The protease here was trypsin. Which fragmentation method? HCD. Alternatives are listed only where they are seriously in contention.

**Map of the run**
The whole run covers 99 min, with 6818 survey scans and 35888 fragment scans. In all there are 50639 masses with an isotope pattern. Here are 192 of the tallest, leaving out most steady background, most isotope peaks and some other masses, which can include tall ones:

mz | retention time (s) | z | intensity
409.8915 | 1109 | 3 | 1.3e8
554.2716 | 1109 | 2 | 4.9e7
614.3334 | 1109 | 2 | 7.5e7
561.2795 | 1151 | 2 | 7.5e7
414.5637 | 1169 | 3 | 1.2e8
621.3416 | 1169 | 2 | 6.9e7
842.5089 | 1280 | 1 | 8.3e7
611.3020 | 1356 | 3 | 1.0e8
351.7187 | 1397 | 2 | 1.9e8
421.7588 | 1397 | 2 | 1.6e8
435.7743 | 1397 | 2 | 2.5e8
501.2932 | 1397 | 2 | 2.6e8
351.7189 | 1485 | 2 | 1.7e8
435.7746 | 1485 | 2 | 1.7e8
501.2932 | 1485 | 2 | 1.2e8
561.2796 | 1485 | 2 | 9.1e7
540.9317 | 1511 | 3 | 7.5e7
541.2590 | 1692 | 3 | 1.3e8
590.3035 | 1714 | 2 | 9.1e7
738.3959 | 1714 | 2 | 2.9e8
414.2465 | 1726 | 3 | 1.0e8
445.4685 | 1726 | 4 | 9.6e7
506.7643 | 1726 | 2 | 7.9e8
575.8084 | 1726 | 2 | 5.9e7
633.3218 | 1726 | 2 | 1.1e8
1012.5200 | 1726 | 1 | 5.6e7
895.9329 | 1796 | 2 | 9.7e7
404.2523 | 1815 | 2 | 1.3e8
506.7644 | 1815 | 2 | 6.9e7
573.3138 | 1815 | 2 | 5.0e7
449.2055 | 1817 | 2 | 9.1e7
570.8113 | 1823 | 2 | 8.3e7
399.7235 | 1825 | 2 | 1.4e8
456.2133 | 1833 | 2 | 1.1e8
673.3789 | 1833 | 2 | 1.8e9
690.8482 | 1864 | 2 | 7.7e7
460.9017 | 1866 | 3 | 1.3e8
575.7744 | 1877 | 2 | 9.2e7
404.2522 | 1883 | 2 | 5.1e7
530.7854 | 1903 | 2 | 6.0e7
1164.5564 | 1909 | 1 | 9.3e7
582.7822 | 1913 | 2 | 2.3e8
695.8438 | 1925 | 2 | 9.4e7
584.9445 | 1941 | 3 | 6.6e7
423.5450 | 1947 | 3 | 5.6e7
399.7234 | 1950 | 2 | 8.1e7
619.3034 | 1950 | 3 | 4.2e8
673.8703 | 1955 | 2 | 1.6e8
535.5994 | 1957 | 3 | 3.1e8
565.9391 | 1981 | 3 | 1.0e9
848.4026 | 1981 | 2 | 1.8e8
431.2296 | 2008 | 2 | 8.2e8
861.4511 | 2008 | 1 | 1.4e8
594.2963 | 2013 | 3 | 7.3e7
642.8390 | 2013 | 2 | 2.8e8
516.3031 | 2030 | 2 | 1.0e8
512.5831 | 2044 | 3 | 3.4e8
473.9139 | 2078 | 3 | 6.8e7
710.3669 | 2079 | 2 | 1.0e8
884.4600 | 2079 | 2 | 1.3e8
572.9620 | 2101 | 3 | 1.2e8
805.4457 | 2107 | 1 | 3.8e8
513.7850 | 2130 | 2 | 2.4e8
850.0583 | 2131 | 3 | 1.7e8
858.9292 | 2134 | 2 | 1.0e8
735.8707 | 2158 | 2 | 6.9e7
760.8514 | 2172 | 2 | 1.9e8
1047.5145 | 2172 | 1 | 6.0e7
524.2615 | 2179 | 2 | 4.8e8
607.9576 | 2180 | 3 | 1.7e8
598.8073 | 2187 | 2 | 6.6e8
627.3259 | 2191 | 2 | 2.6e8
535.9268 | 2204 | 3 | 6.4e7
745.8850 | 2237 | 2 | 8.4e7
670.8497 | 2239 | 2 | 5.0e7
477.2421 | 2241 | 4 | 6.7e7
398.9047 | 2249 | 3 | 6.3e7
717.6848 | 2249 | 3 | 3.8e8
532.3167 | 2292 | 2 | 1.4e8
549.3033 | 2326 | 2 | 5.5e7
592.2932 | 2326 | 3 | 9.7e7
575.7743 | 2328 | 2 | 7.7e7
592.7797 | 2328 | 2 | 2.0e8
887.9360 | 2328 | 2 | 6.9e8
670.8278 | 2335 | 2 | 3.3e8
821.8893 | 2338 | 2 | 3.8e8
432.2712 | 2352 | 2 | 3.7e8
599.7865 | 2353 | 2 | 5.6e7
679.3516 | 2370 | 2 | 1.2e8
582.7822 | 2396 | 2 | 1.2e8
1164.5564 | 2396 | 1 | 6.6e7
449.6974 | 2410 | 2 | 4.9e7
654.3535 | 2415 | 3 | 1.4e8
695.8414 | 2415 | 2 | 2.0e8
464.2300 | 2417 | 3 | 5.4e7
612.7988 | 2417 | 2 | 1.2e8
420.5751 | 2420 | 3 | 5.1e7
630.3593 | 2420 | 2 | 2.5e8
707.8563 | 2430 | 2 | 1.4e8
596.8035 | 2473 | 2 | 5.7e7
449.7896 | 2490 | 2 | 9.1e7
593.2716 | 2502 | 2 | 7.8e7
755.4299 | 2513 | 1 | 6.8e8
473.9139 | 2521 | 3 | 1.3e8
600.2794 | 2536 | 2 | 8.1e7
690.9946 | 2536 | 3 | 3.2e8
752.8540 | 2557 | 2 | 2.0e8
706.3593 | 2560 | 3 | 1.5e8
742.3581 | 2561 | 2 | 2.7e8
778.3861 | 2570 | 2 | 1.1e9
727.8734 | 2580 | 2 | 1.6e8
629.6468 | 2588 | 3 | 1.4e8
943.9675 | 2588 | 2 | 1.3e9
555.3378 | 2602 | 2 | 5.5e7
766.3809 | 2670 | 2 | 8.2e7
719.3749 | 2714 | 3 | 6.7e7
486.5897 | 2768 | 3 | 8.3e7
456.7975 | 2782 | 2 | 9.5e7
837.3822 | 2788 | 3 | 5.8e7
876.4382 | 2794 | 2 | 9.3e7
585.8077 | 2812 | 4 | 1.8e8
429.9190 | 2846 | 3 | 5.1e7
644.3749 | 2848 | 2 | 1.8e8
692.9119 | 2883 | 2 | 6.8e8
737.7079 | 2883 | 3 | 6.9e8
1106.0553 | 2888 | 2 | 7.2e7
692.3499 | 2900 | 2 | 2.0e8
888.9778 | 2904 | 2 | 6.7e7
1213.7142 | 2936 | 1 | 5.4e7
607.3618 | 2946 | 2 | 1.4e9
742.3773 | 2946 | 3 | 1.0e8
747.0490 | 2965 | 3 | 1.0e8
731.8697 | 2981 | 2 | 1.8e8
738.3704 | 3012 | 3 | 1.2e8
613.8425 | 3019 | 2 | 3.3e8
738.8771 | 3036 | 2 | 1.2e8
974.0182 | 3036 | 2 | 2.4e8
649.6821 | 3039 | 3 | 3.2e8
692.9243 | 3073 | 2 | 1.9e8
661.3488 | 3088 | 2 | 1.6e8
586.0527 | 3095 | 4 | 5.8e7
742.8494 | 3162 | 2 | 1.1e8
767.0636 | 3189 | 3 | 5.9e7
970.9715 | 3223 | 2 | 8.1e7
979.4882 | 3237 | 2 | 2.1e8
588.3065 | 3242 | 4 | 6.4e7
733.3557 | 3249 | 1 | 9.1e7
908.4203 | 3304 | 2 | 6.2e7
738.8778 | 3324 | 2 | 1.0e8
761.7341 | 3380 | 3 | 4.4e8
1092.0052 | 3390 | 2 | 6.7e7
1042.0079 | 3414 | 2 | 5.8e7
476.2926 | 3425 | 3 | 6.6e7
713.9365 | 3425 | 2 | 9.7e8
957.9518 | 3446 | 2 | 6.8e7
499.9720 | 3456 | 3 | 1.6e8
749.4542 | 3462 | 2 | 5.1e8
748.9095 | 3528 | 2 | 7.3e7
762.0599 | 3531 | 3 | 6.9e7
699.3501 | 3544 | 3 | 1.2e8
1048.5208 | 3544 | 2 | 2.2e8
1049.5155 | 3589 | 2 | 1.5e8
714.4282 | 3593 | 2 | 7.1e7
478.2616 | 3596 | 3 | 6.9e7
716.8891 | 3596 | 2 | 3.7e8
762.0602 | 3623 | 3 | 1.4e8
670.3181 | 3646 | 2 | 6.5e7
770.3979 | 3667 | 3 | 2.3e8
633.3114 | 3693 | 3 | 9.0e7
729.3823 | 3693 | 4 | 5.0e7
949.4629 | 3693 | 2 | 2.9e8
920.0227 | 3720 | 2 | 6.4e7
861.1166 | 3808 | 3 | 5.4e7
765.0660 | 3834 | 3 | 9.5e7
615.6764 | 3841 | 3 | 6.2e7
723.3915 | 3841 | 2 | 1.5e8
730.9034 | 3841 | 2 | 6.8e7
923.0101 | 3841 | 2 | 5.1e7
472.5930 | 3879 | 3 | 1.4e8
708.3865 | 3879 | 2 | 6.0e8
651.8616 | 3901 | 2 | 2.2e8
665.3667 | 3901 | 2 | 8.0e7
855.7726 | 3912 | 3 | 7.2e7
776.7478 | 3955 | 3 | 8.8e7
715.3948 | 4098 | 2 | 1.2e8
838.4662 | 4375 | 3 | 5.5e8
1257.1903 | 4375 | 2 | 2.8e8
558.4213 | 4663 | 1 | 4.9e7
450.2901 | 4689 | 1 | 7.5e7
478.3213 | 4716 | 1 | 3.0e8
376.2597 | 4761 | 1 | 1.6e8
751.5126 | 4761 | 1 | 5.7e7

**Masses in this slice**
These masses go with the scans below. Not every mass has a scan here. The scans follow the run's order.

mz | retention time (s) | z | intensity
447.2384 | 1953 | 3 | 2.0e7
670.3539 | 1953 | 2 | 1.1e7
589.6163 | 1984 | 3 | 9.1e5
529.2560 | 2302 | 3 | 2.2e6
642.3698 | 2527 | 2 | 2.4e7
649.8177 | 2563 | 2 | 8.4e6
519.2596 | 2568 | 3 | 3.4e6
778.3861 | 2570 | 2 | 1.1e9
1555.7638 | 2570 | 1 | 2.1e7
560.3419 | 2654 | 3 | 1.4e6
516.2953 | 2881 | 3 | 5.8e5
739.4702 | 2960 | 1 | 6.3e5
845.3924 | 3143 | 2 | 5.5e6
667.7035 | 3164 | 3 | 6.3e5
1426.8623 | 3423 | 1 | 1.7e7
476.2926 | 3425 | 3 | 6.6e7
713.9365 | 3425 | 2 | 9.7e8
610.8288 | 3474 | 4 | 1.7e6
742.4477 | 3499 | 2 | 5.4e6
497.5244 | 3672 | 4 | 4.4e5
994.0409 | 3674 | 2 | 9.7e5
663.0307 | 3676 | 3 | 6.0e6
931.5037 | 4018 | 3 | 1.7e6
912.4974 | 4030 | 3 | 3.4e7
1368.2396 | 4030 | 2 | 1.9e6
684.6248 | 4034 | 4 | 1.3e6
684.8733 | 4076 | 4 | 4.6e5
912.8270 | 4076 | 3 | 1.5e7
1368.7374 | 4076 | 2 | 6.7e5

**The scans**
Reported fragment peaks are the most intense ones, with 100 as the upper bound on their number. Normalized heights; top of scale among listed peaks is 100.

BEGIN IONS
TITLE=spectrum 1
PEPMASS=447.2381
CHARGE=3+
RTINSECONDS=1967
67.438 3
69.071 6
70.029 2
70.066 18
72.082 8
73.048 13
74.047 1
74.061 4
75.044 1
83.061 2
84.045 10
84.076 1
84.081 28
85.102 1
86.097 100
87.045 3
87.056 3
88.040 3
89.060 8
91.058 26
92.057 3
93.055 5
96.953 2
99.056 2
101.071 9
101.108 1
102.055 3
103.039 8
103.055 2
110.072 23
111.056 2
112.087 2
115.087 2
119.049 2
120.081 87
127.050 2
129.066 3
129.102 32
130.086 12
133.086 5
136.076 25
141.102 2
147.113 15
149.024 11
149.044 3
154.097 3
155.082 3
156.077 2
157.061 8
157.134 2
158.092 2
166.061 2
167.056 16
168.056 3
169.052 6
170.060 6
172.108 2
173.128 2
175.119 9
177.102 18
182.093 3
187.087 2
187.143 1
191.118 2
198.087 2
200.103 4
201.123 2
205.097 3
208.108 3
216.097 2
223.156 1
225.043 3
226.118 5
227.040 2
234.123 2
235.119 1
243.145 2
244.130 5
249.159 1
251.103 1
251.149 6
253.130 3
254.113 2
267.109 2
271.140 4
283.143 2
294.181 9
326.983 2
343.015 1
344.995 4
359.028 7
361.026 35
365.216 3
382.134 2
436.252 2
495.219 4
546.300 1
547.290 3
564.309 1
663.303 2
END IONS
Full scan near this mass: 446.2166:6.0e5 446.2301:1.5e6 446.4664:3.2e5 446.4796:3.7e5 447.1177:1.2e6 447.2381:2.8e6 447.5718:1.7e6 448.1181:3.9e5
What each peak is:
| m/z | ion |
|---|---|
| 147.11 | y(1) |
| 74.06 | y(1)^2 |
| 294.18 | y(2) |
| 365.22 | y(3) |
| 436.25 | y(4) |
| 564.31 | y(5) |
| 205.10 | b(2) |
| 663.30 | b(6) |
| 129.10 | y(1)-H2O |
| 130.09 | y(1)-NH3 |
| 547.29 | y(5)-NH3 |
| 187.09 | b(2)-H2O |
| 216.10 | b(4)-NH3^2 |
| 177.10 | a(2) |
| 271.14 | internal QAA |
| 84.05 | imm Q-NH3 |
| 84.08 | imm K-NH3 |
| 86.10 | imm L/I |
| 87.06 | imm N |
| 88.04 | imm D |
| 101.07 | imm Q |
| 101.11 | imm K |
| 120.08 | imm F |
Ranking:
  GFDKNTIQAAFK - firm

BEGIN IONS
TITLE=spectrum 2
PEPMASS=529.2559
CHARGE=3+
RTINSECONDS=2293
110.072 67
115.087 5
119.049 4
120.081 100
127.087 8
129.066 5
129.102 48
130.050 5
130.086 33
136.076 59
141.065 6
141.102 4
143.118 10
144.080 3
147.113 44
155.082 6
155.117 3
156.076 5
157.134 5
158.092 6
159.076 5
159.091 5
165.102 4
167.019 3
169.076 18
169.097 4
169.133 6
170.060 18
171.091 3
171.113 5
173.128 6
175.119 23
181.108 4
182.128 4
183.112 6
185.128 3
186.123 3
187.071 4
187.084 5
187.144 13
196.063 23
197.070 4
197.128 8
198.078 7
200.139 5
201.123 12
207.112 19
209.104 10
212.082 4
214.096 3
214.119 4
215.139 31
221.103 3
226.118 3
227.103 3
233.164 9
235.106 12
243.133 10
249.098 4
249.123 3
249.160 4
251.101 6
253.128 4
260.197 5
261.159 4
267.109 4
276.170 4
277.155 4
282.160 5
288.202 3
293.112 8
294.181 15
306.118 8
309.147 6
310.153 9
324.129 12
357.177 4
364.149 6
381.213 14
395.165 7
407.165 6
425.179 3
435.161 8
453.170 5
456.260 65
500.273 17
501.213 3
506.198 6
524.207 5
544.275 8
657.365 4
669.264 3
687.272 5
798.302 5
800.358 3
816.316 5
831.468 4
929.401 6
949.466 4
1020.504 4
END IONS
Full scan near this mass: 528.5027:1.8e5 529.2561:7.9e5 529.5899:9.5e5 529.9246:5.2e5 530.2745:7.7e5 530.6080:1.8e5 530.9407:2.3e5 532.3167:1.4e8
What each peak is:
| m/z | ion |
|---|---|
| 147.11 | y(1) |
| 294.18 | y(2) |
| 381.21 | y(3) |
| 544.28 | y(4) |
| 657.37 | y(5) |
| 949.47 | y(7) |
| 1020.50 | y(8) |
| 243.13 | b(2) |
| 800.36 | b(7) |
| 929.40 | b(8) |
| 129.10 | y(1)-H2O |
| 130.09 | y(1)-NH3 |
| 276.17 | y(2)-H2O |
| 277.16 | y(2)-NH3 |
| 215.14 | a(2) |
| 306.12 | internal GEH-H2O |
| 324.13 | internal GEH |
| 364.15 | internal AYE |
| 395.17 | internal GEHA |
| 453.17 | internal EGEH |
| 501.21 | internal EHAY |
| 110.07 | imm H |
| 120.08 | imm F |
| 136.08 | imm Y |
Ranking:
  LEGEHAYEIYSFK - firm

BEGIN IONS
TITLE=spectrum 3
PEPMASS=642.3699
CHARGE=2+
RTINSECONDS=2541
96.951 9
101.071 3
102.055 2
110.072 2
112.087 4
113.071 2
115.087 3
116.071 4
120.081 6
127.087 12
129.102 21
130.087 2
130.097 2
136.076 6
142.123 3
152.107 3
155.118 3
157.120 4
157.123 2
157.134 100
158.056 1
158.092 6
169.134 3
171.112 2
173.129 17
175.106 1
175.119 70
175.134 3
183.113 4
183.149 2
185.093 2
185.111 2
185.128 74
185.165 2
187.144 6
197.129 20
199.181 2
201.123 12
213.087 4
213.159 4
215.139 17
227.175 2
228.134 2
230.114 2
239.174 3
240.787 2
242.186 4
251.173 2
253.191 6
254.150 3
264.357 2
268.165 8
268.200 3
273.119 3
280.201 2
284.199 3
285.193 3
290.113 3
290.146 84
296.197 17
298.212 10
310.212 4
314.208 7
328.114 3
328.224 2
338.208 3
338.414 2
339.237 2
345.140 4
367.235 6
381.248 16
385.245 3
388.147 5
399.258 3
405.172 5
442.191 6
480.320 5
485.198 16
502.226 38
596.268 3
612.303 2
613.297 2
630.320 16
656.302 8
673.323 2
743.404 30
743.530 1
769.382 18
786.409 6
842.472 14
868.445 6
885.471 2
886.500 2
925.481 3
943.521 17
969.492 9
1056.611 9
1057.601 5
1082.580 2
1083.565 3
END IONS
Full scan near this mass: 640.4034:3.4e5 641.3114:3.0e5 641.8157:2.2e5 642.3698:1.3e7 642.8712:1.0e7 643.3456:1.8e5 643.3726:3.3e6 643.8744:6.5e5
What each peak is:
| m/z | ion |
|---|---|
| 175.12 | y(1) |
| 290.15 | y(2) |
| 405.17 | y(3) |
| 502.23 | y(4) |
| 673.32 | y(5) |
| 786.41 | y(6) |
| 885.47 | y(7) |
| 185.13 | b(2) |
| 298.21 | b(3) |
| 399.26 | b(4) |
| 158.09 | y(1)-NH3 |
| 273.12 | y(2)-NH3 |
| 388.15 | y(3)-NH3 |
| 485.20 | y(4)-NH3 |
| 656.30 | y(5)-NH3 |
| 769.38 | y(6)-NH3 |
| 868.45 | y(7)-NH3 |
| 969.49 | y(8)-NH3 |
| 1082.58 | y(9)-NH3 |
| 280.20 | b(3)-H2O |
| 381.25 | b(4)-H2O |
| 480.32 | b(5)-H2O |
| 157.13 | a(2) |
| 173.13 | internal TV-CO |
| 183.11 | internal TV-H2O |
| 185.09 | internal PD-CO |
| 185.17 | internal VL-CO |
| 187.14 | internal LT-CO |
| 197.13 | internal LT-H2O |
| 199.18 | internal IL-CO |
| 201.12 | internal TV |
| 213.09 | internal PD |
| 213.16 | internal VL |
| 215.14 | internal LT |
| 227.18 | internal IL |
| 285.19 | internal LK(carb) |
| 296.20 | internal LTV-H2O |
| 310.21 | internal ILT-H2O |
| 314.21 | internal LTV |
| 328.11 | internal PDD |
| 328.22 | internal ILT |
| 112.09 | imm R-NH3 |
Ranking:
  AILTVLK(carb)PDDR - fair

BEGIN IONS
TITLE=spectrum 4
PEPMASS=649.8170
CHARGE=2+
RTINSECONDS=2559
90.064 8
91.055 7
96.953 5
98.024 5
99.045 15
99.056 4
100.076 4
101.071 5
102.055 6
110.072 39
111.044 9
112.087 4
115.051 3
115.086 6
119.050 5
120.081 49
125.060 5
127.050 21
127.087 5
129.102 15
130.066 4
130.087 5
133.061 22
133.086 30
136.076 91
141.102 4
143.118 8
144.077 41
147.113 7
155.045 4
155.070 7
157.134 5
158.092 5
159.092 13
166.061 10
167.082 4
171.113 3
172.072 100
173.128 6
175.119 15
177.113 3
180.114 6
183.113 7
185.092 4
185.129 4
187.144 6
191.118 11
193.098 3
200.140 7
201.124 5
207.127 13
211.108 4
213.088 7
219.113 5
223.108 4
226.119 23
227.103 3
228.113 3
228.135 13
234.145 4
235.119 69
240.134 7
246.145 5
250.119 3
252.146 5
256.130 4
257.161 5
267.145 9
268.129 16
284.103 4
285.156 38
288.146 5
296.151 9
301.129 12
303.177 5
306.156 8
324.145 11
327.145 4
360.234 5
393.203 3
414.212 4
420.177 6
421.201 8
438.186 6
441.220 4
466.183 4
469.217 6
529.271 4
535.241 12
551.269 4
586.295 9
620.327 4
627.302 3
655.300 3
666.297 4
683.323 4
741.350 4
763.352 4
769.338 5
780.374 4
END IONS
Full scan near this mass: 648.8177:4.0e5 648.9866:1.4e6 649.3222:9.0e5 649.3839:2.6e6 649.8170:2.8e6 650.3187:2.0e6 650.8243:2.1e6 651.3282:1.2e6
What each peak is:
| m/z | ion |
|---|---|
| 133.06 | y(1) |
| 246.15 | y(2) |
| 683.32 | y(5) |
| 780.37 | y(6) |
| 172.07 | b(2) |
| 285.16 | b(3) |
| 115.05 | y(1)-H2O |
| 228.14 | y(2)-H2O |
| 666.30 | y(5)-NH3 |
| 763.35 | y(6)-NH3 |
| 155.05 | b(2)-NH3 |
| 267.15 | b(3)-H2O |
| 268.13 | b(3)-NH3 |
| 144.08 | a(2) |
| 257.16 | a(3) |
| 306.16 | internal APH |
| 414.21 | internal WNI |
| 421.20 | internal PHW |
| 438.19 | internal HWN |
| 469.22 | internal YAPH |
| 535.24 | internal PHWN |
| 551.27 | internal HWNI |
| 110.07 | imm H |
| 136.08 | imm Y |
| 159.09 | imm W |
Ranking:
  NGIYAPHWNIN - firm

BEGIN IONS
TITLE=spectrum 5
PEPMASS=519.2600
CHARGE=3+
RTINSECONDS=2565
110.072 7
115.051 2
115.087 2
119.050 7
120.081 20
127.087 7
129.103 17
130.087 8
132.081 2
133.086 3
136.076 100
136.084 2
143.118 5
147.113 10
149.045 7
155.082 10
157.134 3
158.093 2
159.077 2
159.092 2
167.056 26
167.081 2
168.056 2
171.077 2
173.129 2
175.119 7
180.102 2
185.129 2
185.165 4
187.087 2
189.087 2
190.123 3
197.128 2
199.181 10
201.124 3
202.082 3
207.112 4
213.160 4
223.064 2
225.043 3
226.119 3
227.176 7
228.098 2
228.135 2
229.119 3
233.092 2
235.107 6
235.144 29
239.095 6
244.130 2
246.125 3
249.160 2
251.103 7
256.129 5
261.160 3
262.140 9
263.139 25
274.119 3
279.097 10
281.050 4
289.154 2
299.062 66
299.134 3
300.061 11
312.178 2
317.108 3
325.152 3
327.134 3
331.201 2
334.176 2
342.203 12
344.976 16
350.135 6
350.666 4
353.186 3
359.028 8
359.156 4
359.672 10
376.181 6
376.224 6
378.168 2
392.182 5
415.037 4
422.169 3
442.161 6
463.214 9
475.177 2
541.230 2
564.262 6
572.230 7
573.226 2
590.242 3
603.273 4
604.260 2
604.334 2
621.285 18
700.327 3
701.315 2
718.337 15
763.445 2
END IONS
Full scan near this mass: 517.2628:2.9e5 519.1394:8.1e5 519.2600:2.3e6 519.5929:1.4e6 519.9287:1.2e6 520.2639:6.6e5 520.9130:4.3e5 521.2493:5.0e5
What each peak is:
| m/z | ion |
|---|---|
| 147.11 | y(1) |
| 262.14 | y(2) |
| 376.18 | y(3) |
| 463.21 | y(4) |
| 564.26 | y(5) |
| 621.29 | y(6) |
| 718.34 | y(7) |
| 359.67 | y(7)^2 |
| 263.14 | b(2) |
| 376.22 | b(3) |
| 604.33 | b(5) |
| 129.10 | y(1)-H2O |
| 130.09 | y(1)-NH3 |
| 244.13 | y(2)-H2O |
| 359.16 | y(3)-NH3 |
| 274.12 | y(5)-NH3^2 |
| 603.27 | y(6)-H2O |
| 604.26 | y(6)-NH3 |
| 700.33 | y(7)-H2O |
| 701.32 | y(7)-NH3 |
| 350.67 | y(7)-H2O^2 |
| 235.14 | a(2) |
| 226.12 | internal APG |
| 256.13 | internal PGT |
| 317.11 | internal SND |
| 342.20 | internal LLD |
| 350.14 | internal DYA |
| 392.18 | internal LDY |
| 572.23 | internal PGTSND |
| 136.08 | imm Y |
Ranking:
  YVLLDYAPGTSNDK - firm

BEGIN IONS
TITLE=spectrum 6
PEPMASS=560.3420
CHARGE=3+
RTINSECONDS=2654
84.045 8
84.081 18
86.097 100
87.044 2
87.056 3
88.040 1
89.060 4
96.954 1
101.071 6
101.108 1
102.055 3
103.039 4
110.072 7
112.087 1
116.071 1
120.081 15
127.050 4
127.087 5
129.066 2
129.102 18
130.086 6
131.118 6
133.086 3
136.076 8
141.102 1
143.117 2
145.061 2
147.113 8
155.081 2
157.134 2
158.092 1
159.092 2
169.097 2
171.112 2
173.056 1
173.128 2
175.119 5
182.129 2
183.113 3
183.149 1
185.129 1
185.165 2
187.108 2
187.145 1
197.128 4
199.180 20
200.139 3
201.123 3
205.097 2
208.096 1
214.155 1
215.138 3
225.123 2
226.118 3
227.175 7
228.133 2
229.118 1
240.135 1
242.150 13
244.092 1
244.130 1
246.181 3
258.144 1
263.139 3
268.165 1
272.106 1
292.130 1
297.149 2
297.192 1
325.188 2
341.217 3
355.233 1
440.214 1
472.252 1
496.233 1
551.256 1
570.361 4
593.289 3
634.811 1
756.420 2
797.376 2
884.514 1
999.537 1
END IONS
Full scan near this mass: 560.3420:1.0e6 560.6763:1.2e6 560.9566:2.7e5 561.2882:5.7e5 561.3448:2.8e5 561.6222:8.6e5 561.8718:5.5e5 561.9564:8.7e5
What each peak is:
| m/z | ion |
|---|---|
| 147.11 | y(1) |
| 246.18 | y(2) |
| 173.13 | y(3)^2 |
| 570.36 | y(6) |
| 756.42 | y(8) |
| 884.51 | y(9) |
| 999.54 | y(10) |
| 227.18 | b(2) |
| 129.10 | y(1)-H2O |
| 130.09 | y(1)-NH3 |
| 199.18 | a(2) |
| 127.09 | internal GP-CO |
| 141.10 | internal PA-CO |
| 143.12 | internal AV-CO |
| 145.06 | internal DG-CO |
| 155.08 | internal GP |
| 169.10 | internal PA |
| 171.11 | internal AV |
| 173.06 | internal DG |
| 200.14 | internal KA |
| 201.12 | internal ID-CO |
| 214.16 | internal LQ-CO |
| 226.12 | internal GPA |
| 228.13 | internal QV |
| 229.12 | internal ID |
| 242.15 | internal LQ |
| 244.09 | internal ADG |
| 244.13 | internal DK |
| 268.17 | internal PAV |
| 325.19 | internal GPAV |
| 341.22 | internal LQV |
| 355.23 | internal ILQ |
| 84.05 | imm Q-NH3 |
| 84.08 | imm K-NH3 |
| 86.10 | imm L/I |
| 88.04 | imm D |
| 101.07 | imm Q |
| 101.11 | imm K |
Ranking:
  LILQVIDKADGPAVVK - firm

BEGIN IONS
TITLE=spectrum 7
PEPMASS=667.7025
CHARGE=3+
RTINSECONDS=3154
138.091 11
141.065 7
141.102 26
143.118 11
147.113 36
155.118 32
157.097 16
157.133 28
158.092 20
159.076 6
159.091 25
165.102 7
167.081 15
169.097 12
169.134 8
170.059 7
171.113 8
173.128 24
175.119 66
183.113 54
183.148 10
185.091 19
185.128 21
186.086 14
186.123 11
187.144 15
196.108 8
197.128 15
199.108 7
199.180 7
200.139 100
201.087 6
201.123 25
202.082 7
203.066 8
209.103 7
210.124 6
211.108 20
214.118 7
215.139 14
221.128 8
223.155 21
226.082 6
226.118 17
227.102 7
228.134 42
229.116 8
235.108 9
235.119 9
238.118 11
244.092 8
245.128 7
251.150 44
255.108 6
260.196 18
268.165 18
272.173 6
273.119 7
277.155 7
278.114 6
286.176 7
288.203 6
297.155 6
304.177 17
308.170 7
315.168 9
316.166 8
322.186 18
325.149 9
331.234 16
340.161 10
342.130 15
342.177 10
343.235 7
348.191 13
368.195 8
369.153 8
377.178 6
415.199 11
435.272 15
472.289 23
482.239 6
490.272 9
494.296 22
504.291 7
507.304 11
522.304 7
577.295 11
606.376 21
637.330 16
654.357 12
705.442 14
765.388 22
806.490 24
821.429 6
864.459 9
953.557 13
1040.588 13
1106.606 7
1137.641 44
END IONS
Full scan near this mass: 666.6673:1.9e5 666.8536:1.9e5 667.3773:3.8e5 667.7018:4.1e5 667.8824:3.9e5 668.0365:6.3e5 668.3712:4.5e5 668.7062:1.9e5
What each peak is:
| m/z | ion |
|---|---|
| 175.12 | y(1) |
| 507.30 | y(3) |
| 606.38 | y(4) |
| 705.44 | y(5) |
| 806.49 | y(6) |
| 953.56 | y(7) |
| 1040.59 | y(8) |
| 1137.64 | y(9) |
| 251.15 | b(2) |
| 322.19 | b(3) |
| 435.27 | b(4) |
| 522.30 | b(5) |
| 637.33 | b(6) |
| 765.39 | b(7) |
| 864.46 | b(8) |
| 821.43 | b(15)^2 |
| 158.09 | y(1)-NH3 |
| 490.27 | y(3)-NH3 |
| 304.18 | b(3)-H2O |
| 504.29 | b(5)-H2O |
| 223.16 | a(2) |
| 348.19 | internal FTV |
Ranking:
  HLALSDQVPSFTVVFK(cam)R - good

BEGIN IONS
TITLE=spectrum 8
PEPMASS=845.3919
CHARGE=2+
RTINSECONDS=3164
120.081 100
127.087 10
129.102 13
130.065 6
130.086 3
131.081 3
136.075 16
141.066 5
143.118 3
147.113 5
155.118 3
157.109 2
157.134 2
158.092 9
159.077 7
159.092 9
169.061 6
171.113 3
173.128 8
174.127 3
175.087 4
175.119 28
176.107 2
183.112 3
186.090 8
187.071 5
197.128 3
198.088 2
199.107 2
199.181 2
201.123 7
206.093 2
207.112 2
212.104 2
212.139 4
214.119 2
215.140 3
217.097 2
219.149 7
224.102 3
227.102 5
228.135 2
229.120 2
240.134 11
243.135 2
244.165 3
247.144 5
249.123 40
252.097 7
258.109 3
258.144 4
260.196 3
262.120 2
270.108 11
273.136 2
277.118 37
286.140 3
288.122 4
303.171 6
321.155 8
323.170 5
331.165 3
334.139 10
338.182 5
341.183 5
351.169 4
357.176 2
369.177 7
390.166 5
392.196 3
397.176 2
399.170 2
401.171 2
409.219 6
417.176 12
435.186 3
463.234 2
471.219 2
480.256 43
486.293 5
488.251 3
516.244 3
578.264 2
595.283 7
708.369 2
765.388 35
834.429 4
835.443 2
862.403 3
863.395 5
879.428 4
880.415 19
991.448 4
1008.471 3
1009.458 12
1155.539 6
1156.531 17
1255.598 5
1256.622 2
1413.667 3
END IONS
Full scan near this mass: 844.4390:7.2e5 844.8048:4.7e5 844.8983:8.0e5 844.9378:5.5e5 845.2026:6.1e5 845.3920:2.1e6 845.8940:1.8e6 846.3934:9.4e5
What each peak is: no assignments
Ranking: unassigned

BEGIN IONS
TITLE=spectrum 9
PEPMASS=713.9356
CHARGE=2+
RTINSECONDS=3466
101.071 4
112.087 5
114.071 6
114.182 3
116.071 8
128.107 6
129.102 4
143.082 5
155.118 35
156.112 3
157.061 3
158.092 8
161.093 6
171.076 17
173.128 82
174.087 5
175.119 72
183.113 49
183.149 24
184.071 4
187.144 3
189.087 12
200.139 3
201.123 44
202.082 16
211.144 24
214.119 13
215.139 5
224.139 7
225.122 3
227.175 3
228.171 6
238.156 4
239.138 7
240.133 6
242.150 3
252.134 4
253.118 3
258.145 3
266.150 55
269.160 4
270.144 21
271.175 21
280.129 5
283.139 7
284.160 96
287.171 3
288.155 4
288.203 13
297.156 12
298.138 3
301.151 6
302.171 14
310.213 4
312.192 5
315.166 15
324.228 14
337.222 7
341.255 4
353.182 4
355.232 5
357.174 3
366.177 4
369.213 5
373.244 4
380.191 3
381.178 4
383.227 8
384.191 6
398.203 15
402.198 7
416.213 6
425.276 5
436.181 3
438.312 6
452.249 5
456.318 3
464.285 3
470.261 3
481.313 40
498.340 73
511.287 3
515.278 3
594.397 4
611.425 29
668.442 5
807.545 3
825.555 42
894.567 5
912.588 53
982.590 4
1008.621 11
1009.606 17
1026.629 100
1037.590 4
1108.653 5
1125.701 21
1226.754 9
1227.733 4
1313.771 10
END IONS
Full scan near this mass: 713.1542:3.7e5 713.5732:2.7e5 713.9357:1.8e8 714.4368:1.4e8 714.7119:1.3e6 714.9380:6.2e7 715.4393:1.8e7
What each peak is:
| m/z | ion |
|---|---|
| 175.12 | y(1) |
| 288.20 | y(2) |
| 498.34 | y(4) |
| 611.43 | y(5) |
| 825.56 | y(7) |
| 912.59 | y(8) |
| 1026.63 | y(9) |
| 1125.70 | y(10) |
| 1226.75 | y(11) |
| 1313.77 | y(12) |
| 201.12 | b(2) |
| 302.17 | b(3) |
| 515.28 | b(5) |
| 158.09 | y(1)-NH3 |
| 271.18 | y(2)-NH3 |
| 481.31 | y(4)-NH3 |
| 594.40 | y(5)-NH3 |
| 807.55 | y(7)-H2O |
| 1008.62 | y(9)-H2O |
| 1009.61 | y(9)-NH3 |
| 183.11 | b(2)-H2O |
| 284.16 | b(3)-H2O |
| 383.23 | b(4)-H2O |
| 173.13 | a(2) |
| 161.09 | internal ST-CO |
| 171.08 | internal ST-H2O |
| 174.09 | internal NS-CO |
| 183.15 | internal LP-CO |
| 184.07 | internal NS-H2O |
| 187.14 | internal LT-CO |
| 189.09 | internal ST |
| 202.08 | internal NS |
| 211.14 | internal LP |
| 214.12 | internal VN |
| 215.14 | internal LT |
| 227.18 | internal IL |
| 270.14 | internal STV-H2O |
| 283.14 | internal VNS-H2O |
| 288.16 | internal STV |
| 297.16 | internal TVN-H2O |
| 301.15 | internal VNS |
| 312.19 | internal TLP |
| 315.17 | internal TVN |
| 324.23 | internal LPI |
| 402.20 | internal STVN |
| 416.21 | internal NSLT |
| 425.28 | internal LTLP |
| 112.09 | imm R-NH3 |
Ranking:
  ISTVNSLTLPILR - firm

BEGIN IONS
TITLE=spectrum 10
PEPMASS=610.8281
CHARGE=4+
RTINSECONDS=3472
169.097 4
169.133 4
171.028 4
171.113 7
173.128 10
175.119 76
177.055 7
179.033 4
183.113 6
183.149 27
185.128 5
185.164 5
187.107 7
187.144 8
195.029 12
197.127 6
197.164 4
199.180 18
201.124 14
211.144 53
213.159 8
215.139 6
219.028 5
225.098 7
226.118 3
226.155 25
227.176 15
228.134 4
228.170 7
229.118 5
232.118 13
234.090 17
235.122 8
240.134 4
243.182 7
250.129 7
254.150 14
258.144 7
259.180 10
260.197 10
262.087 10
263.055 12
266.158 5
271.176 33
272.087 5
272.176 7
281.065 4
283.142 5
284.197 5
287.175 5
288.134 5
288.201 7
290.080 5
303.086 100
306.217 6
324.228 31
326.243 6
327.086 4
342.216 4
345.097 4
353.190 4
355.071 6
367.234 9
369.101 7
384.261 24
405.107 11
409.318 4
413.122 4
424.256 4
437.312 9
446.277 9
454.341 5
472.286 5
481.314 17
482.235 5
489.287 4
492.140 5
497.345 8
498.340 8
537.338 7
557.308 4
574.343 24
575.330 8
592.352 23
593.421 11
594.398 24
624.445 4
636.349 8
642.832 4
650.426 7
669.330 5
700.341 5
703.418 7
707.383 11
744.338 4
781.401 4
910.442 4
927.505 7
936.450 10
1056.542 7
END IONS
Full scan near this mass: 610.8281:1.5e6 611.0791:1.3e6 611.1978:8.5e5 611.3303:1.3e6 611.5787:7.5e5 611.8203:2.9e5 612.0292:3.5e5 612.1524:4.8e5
What each peak is: no assignments
Ranking: none found

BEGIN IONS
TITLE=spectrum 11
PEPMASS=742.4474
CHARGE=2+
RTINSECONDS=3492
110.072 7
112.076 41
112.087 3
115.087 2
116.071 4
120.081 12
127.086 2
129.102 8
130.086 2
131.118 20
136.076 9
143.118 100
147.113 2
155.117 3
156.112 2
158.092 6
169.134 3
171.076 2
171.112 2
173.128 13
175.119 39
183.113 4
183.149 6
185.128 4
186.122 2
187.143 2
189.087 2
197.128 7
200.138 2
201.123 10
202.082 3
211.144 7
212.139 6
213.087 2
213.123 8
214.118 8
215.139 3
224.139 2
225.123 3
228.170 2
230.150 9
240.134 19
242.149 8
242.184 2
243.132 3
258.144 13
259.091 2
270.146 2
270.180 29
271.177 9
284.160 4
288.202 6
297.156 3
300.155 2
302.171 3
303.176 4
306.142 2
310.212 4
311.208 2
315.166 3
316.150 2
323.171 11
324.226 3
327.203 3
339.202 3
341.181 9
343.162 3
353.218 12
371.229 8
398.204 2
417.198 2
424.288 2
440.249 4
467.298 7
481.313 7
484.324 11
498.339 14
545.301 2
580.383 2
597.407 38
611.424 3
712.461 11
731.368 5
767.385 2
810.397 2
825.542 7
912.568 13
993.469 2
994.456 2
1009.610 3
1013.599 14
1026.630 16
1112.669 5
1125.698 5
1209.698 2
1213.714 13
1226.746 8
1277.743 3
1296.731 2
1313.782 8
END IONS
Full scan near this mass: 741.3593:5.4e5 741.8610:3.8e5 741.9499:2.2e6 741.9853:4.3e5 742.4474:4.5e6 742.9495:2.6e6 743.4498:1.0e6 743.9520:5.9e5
Against scan 9, the neutral mass is about 57.02 Da heavier. Shared peaks include that scan's y(1), y(2), y(4), y(5), y(9), y(10), y(11) and y(12). Shifted by that mass: scan 9's b(2) to 258.14.
What each peak is:
| m/z | ion |
|---|---|
| 175.12 | y(1) |
| 288.20 | y(2) |
| 498.34 | y(4) |
| 611.42 | y(5) |
| 1026.63 | y(9) |
| 1125.70 | y(10) |
| 1226.75 | y(11) |
| 1313.78 | y(12) |
| 171.11 | b(1) |
| 258.14 | b(2) |
| 158.09 | y(1)-NH3 |
| 271.18 | y(2)-NH3 |
| 481.31 | y(4)-NH3 |
| 1009.61 | y(9)-NH3 |
| 240.13 | b(2)-H2O |
| 341.18 | b(3)-H2O |
| 440.25 | b(4)-H2O |
| 143.12 | a(1) |
| 230.15 | a(2) |
| 284.16 | internal SLT-H2O |
| 297.16 | internal TVN-H2O |
| 302.17 | internal SLT |
| 315.17 | internal TVN |
| 324.23 | internal LPI |
| 112.09 | imm R-NH3 |
Ranking:
  (cam)-ISTVNSLTLPILR - good

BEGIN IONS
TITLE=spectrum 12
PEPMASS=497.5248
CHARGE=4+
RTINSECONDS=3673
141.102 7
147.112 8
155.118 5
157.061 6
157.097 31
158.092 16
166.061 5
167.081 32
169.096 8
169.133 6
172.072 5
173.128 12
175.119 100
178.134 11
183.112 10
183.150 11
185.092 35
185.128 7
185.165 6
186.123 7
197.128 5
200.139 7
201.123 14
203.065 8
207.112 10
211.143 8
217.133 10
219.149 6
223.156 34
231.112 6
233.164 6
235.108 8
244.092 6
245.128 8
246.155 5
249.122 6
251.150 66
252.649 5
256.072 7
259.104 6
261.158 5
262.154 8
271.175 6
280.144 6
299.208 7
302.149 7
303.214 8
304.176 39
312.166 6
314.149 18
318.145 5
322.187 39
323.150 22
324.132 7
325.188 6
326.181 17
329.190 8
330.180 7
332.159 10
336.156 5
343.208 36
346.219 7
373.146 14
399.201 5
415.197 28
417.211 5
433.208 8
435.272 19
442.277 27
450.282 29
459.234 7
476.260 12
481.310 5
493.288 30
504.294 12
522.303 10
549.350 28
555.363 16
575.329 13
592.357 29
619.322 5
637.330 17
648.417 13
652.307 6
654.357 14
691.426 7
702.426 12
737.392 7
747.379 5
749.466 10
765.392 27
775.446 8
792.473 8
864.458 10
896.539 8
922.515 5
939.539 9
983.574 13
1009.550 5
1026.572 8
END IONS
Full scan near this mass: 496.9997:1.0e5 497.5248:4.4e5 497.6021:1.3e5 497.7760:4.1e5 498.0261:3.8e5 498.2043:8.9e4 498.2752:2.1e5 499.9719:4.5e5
Against scan 7, this peptide measures about 14.02 Da lighter. The peaks in common include that scan's b(2), b(3), b(4), b(5), b(6), b(7), b(8) and y(1). Shifted by that mass: scan 7's y(3) to 493.29, y(4) to 592.36, y(5) to 691.43, y(6) to 792.47, y(7) to 939.54.
What each peak is:
| m/z | ion |
|---|---|
| 175.12 | y(1) |
| 346.22 | y(2) |
| 493.29 | y(3) |
| 592.36 | y(4) |
| 691.43 | y(5) |
| 792.47 | y(6) |
| 939.54 | y(7) |
| 1026.57 | y(8) |
| 251.15 | b(2) |
| 322.19 | b(3) |
| 435.27 | b(4) |
| 522.30 | b(5) |
| 637.33 | b(6) |
| 765.39 | b(7) |
| 864.46 | b(8) |
| 158.09 | y(1)-NH3 |
| 329.19 | y(2)-NH3 |
| 476.26 | y(3)-NH3 |
| 575.33 | y(4)-NH3 |
| 775.45 | y(6)-NH3 |
| 922.52 | y(7)-NH3 |
| 1009.55 | y(8)-NH3 |
| 304.18 | b(3)-H2O |
| 504.29 | b(5)-H2O |
| 252.65 | b(5)-H2O^2 |
| 619.32 | b(6)-H2O |
| 747.38 | b(7)-H2O |
| 223.16 | a(2) |
| 737.39 | a(7) |
| 157.10 | internal PS-CO |
| 167.08 | internal PS-H2O |
| 169.13 | internal VP-CO |
| 173.13 | internal LS-CO |
| 183.11 | internal LS-H2O |
| 185.09 | internal PS |
| 185.13 | internal LA |
| 197.13 | internal VP |
| 201.12 | internal LS |
| 203.07 | internal SD |
| 207.11 | internal SF-CO |
| 231.11 | internal FT-H2O |
| 235.11 | internal SF |
| 244.09 | internal DQ |
| 249.12 | internal FT |
| 314.15 | internal PSF-H2O |
| 318.15 | internal SFT-H2O |
| 325.19 | internal QVP |
| 332.16 | internal PSF |
| 336.16 | internal SFT |
| 433.21 | internal PSFT |
Ranking:
  HLALSDQVPSFTVVFK(carb)R - good

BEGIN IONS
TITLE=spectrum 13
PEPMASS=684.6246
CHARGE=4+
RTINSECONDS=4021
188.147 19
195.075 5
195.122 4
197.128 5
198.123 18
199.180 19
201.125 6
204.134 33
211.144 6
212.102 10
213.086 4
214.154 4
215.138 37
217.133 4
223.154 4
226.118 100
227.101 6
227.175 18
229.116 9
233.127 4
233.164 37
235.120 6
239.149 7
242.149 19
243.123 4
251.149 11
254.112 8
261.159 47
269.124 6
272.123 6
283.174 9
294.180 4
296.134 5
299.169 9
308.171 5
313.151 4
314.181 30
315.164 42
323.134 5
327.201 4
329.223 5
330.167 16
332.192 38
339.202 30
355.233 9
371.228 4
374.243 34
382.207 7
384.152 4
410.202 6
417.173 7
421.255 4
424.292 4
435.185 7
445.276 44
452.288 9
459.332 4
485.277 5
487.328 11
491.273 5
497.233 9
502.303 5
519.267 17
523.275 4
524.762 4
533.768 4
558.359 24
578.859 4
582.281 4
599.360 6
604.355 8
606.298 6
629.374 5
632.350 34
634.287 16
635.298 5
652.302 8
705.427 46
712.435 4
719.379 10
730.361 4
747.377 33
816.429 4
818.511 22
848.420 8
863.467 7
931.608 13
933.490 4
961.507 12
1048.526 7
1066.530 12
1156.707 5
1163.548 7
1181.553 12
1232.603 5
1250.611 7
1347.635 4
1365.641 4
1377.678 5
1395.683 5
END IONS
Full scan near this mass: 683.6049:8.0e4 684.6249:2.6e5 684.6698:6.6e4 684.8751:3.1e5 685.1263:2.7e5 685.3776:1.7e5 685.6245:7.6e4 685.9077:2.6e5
What each peak is:
| m/z | ion |
|---|---|
| 204.13 | y(2) |
| 332.19 | y(3) |
| 445.28 | y(4) |
| 558.36 | y(5) |
| 705.43 | y(6) |
| 818.51 | y(7) |
| 1156.71 | y(10) |
| 578.86 | y(10)^2 |
| 215.14 | b(2) |
| 330.17 | b(3) |
| 848.42 | b(8) |
| 961.51 | b(9) |
| 1395.68 | b(13) |
| 314.18 | y(3)-H2O |
| 315.16 | y(3)-NH3 |
| 197.13 | b(2)-H2O |
| 1377.68 | b(13)-H2O |
| 254.11 | internal SPS-H2O |
| 269.12 | internal PNG |
| 272.12 | internal SPS |
| 299.17 | internal IQG |
| 308.17 | internal GLH |
| 313.15 | internal SPQ |
| 339.20 | internal PQL |
| 355.23 | internal QLI |
| 374.24 | internal LIF |
| 382.21 | internal PNGL |
| 384.15 | internal DPNG |
| 410.20 | internal PSPQ |
| 421.26 | internal GLHL |
| 435.19 | internal PSYS |
| 452.29 | internal PQLI |
| 487.33 | internal LIFI |
| 502.30 | internal QLIF |
| 519.27 | internal PNGLH |
| 632.35 | internal PNGLHL |
| 712.44 | internal PQLIFI |
Ranking:
  TIDPNGLHLPSYSPSPQLIFIIQGK - firm

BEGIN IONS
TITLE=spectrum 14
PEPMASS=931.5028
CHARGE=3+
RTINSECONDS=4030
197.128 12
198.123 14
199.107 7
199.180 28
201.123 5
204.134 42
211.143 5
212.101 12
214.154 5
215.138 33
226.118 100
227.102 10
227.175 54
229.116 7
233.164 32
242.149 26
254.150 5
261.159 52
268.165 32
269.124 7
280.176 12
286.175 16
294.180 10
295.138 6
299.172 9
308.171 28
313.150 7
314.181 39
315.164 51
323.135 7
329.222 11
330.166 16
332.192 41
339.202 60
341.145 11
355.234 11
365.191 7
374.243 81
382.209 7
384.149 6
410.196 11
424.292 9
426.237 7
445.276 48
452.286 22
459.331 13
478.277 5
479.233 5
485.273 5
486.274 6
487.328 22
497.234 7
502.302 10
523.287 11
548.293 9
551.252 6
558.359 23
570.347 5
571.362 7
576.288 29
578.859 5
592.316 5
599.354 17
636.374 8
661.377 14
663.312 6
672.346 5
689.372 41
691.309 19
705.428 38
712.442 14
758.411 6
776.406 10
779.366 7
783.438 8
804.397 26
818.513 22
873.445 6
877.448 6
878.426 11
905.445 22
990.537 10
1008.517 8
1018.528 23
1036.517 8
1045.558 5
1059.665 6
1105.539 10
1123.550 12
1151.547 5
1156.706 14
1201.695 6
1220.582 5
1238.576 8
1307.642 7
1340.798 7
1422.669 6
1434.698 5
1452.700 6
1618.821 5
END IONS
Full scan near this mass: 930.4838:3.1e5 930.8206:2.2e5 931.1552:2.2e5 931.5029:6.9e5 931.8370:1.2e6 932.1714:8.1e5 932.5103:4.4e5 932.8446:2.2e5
Against scan 13, the neutral mass is about 57.02 Da heavier. Recurring here: scan 13's y(2), y(3), y(4), y(5), y(6), y(7), y(10) and y(10)^2. Shifted by that mass: that scan's b(8) to 905.45, b(9) to 1018.53, b(13) to 1452.70.
What each peak is:
| m/z | ion |
|---|---|
| 204.13 | y(2) |
| 332.19 | y(3) |
| 445.28 | y(4) |
| 558.36 | y(5) |
| 705.43 | y(6) |
| 818.51 | y(7) |
| 1156.71 | y(10) |
| 578.86 | y(10)^2 |
| 1340.80 | y(12) |
| 215.14 | b(2) |
| 330.17 | b(3) |
| 905.45 | b(8) |
| 1018.53 | b(9) |
| 1452.70 | b(13) |
| 314.18 | y(3)-H2O |
| 315.16 | y(3)-NH3 |
| 570.35 | y(10)-NH3^2 |
| 197.13 | b(2)-H2O |
| 1434.70 | b(13)-H2O |
| 877.45 | a(8) |
| 990.54 | a(9) |
| 269.12 | internal PNG |
| 295.14 | internal SPQ-H2O |
| 299.17 | internal IQG |
| 313.15 | internal SPQ |
| 339.20 | internal PQL |
| 355.23 | internal QLI |
| 365.19 | internal GLH(cam) |
| 374.24 | internal LIF |
| 382.21 | internal PNGL |
| 384.15 | internal DPNG |
| 452.29 | internal PQLI |
| 478.28 | internal GLH(cam)L |
| 479.23 | internal NGLH(cam) |
| 487.33 | internal LIFI |
| 502.30 | internal QLIF |
| 523.29 | internal PSPQL |
| 576.29 | internal PNGLH(cam) |
| 599.35 | internal PQLIF |
| 636.37 | internal PSPQLI |
| 689.37 | internal PNGLH(cam)L |
| 712.44 | internal PQLIFI |
Ranking:
  TIDPNGLH(cam)LPSYSPSPQLIFIIQGK - fair

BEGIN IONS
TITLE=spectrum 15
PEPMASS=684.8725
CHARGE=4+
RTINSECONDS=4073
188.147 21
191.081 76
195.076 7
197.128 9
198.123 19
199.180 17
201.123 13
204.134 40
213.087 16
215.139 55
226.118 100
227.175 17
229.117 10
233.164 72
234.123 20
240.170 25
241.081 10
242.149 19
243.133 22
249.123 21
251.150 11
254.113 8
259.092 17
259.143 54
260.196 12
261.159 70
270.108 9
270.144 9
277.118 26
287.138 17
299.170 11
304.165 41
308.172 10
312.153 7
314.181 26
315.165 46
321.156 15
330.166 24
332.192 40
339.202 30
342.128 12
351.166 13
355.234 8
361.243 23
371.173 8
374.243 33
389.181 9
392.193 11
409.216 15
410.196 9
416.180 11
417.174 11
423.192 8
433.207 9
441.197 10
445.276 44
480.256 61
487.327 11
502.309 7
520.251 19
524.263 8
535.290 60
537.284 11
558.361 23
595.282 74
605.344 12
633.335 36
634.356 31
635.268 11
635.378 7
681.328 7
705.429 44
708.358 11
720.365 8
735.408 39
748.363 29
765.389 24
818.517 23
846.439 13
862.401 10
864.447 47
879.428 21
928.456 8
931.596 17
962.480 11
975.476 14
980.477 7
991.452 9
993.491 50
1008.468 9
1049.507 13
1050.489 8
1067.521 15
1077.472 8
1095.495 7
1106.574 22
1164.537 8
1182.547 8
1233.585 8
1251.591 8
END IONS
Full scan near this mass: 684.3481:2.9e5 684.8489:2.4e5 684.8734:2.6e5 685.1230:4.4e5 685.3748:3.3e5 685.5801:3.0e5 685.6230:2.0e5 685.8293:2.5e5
Against scan 13, this peptide measures about 0.99 Da heavier. Recurring here: that scan's b(2), b(3), y(2), y(3), y(4), y(5), y(6) and y(7).
What each peak is:
| m/z | ion |
|---|---|
| 204.13 | y(2) |
| 332.19 | y(3) |
| 445.28 | y(4) |
| 558.36 | y(5) |
| 705.43 | y(6) |
| 818.52 | y(7) |
| 931.60 | y(8) |
| 215.14 | b(2) |
| 330.17 | b(3) |
| 314.18 | y(3)-H2O |
| 315.17 | y(3)-NH3 |
| 197.13 | b(2)-H2O |
| 312.15 | b(3)-H2O |
Ranking:
  TIDPN(deam)GLHLPSYSPSPQLIFIIQGK - fair

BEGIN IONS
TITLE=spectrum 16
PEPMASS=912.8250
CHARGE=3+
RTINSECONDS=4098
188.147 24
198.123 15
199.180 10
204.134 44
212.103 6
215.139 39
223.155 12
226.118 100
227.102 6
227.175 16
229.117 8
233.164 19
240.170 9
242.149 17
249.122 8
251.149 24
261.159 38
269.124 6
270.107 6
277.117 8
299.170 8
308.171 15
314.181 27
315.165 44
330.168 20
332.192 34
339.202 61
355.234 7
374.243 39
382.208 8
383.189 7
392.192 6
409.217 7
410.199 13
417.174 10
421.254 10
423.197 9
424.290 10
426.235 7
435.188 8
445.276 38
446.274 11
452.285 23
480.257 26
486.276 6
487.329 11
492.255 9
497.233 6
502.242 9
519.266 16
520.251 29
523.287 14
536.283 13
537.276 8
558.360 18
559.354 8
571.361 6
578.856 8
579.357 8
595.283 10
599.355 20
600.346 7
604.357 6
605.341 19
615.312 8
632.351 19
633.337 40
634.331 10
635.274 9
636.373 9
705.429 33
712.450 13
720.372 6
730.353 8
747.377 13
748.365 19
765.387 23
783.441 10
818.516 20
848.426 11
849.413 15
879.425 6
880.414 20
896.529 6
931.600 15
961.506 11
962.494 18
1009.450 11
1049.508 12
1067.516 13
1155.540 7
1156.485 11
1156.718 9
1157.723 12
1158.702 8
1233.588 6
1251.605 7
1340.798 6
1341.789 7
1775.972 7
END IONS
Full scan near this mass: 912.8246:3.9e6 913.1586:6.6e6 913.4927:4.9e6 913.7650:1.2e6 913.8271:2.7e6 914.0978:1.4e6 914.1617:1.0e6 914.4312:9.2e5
Relative to scan 13, the neutral mass is about 0.98 Da heavier. Shared peaks include scan 13's y(2), y(3), y(4), y(5), y(6), y(7), y(10) and y(10)^2. Moved by the same mass: scan 13's b(8) to 849.41, b(9) to 962.49.
What each peak is:
| m/z | ion |
|---|---|
| 204.13 | y(2) |
| 332.19 | y(3) |
| 445.28 | y(4) |
| 558.36 | y(5) |
| 705.43 | y(6) |
| 818.52 | y(7) |
| 931.60 | y(8) |
| 1156.72 | y(10) |
| 578.86 | y(10)^2 |
| 1340.80 | y(12) |
| 215.14 | b(2) |
| 330.17 | b(3) |
| 849.41 | b(8) |
| 962.49 | b(9) |
| 747.38 | b(14)^2 |
| 314.18 | y(3)-H2O |
| 315.17 | y(3)-NH3 |
| 270.11 | internal PN(deam)G |
| 299.17 | internal IQG |
| 308.17 | internal GLH |
| 339.20 | internal PQL |
| 355.23 | internal QLI |
| 374.24 | internal LIF |
| 383.19 | internal PN(deam)GL |
| 421.25 | internal GLHL |
| 423.20 | internal N(deam)GLH |
| 426.24 | internal SPQL |
| 435.19 | internal PSYS |
| 452.29 | internal PQLI |
| 487.33 | internal LIFI |
| 520.25 | internal PN(deam)GLH |
| 523.29 | internal PSPQL |
| 599.36 | internal PQLIF |
| 633.34 | internal PN(deam)GLHL |
| 636.37 | internal PSPQLI |
| 579.36 | y(10)^2 13C |
| 1157.72 | y(10) 13C |
Ranking:
  TIDPN(deam)GLHLPSYSPSPQLIFIIQGK - good

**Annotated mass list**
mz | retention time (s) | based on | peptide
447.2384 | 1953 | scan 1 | GFDKNTIQAAFK
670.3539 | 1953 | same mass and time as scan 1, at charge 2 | GFDKNTIQAAFK
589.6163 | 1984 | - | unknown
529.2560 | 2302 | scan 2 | LEGEHAYEIYSFK
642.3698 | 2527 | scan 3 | AILTVLK(carb)PDDR (uncertain)
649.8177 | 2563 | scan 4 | NGIYAPHWNIN
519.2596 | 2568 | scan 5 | YVLLDYAPGTSNDK
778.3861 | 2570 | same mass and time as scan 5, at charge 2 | YVLLDYAPGTSNDK
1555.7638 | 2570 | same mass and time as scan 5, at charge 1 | YVLLDYAPGTSNDK
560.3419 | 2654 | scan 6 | LILQVIDKADGPAVVK
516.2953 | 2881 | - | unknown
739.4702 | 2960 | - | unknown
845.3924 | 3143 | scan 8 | unknown
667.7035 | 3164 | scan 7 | HLALSDQVPSFTVVFK(cam)R
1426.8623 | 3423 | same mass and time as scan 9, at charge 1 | ISTVNSLTLPILR
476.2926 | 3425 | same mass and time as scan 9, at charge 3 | ISTVNSLTLPILR
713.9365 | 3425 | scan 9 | ISTVNSLTLPILR
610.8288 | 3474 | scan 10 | unknown
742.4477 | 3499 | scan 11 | (cam)-ISTVNSLTLPILR
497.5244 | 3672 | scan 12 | HLALSDQVPSFTVVFK(carb)R
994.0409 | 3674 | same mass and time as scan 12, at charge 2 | HLALSDQVPSFTVVFK(carb)R
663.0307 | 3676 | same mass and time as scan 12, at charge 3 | HLALSDQVPSFTVVFK(carb)R
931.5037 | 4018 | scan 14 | TIDPNGLH(cam)LPSYSPSPQLIFIIQGK (uncertain)
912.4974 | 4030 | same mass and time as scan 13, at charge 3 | TIDPNGLHLPSYSPSPQLIFIIQGK
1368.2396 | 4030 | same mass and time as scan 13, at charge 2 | TIDPNGLHLPSYSPSPQLIFIIQGK
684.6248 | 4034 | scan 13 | TIDPNGLHLPSYSPSPQLIFIIQGK
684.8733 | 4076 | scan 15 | TIDPN(deam)GLHLPSYSPSPQLIFIIQGK (uncertain)
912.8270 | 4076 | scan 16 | TIDPN(deam)GLHLPSYSPSPQLIFIIQGK
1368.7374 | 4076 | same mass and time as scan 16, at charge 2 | TIDPN(deam)GLHLPSYSPSPQLIFIIQGK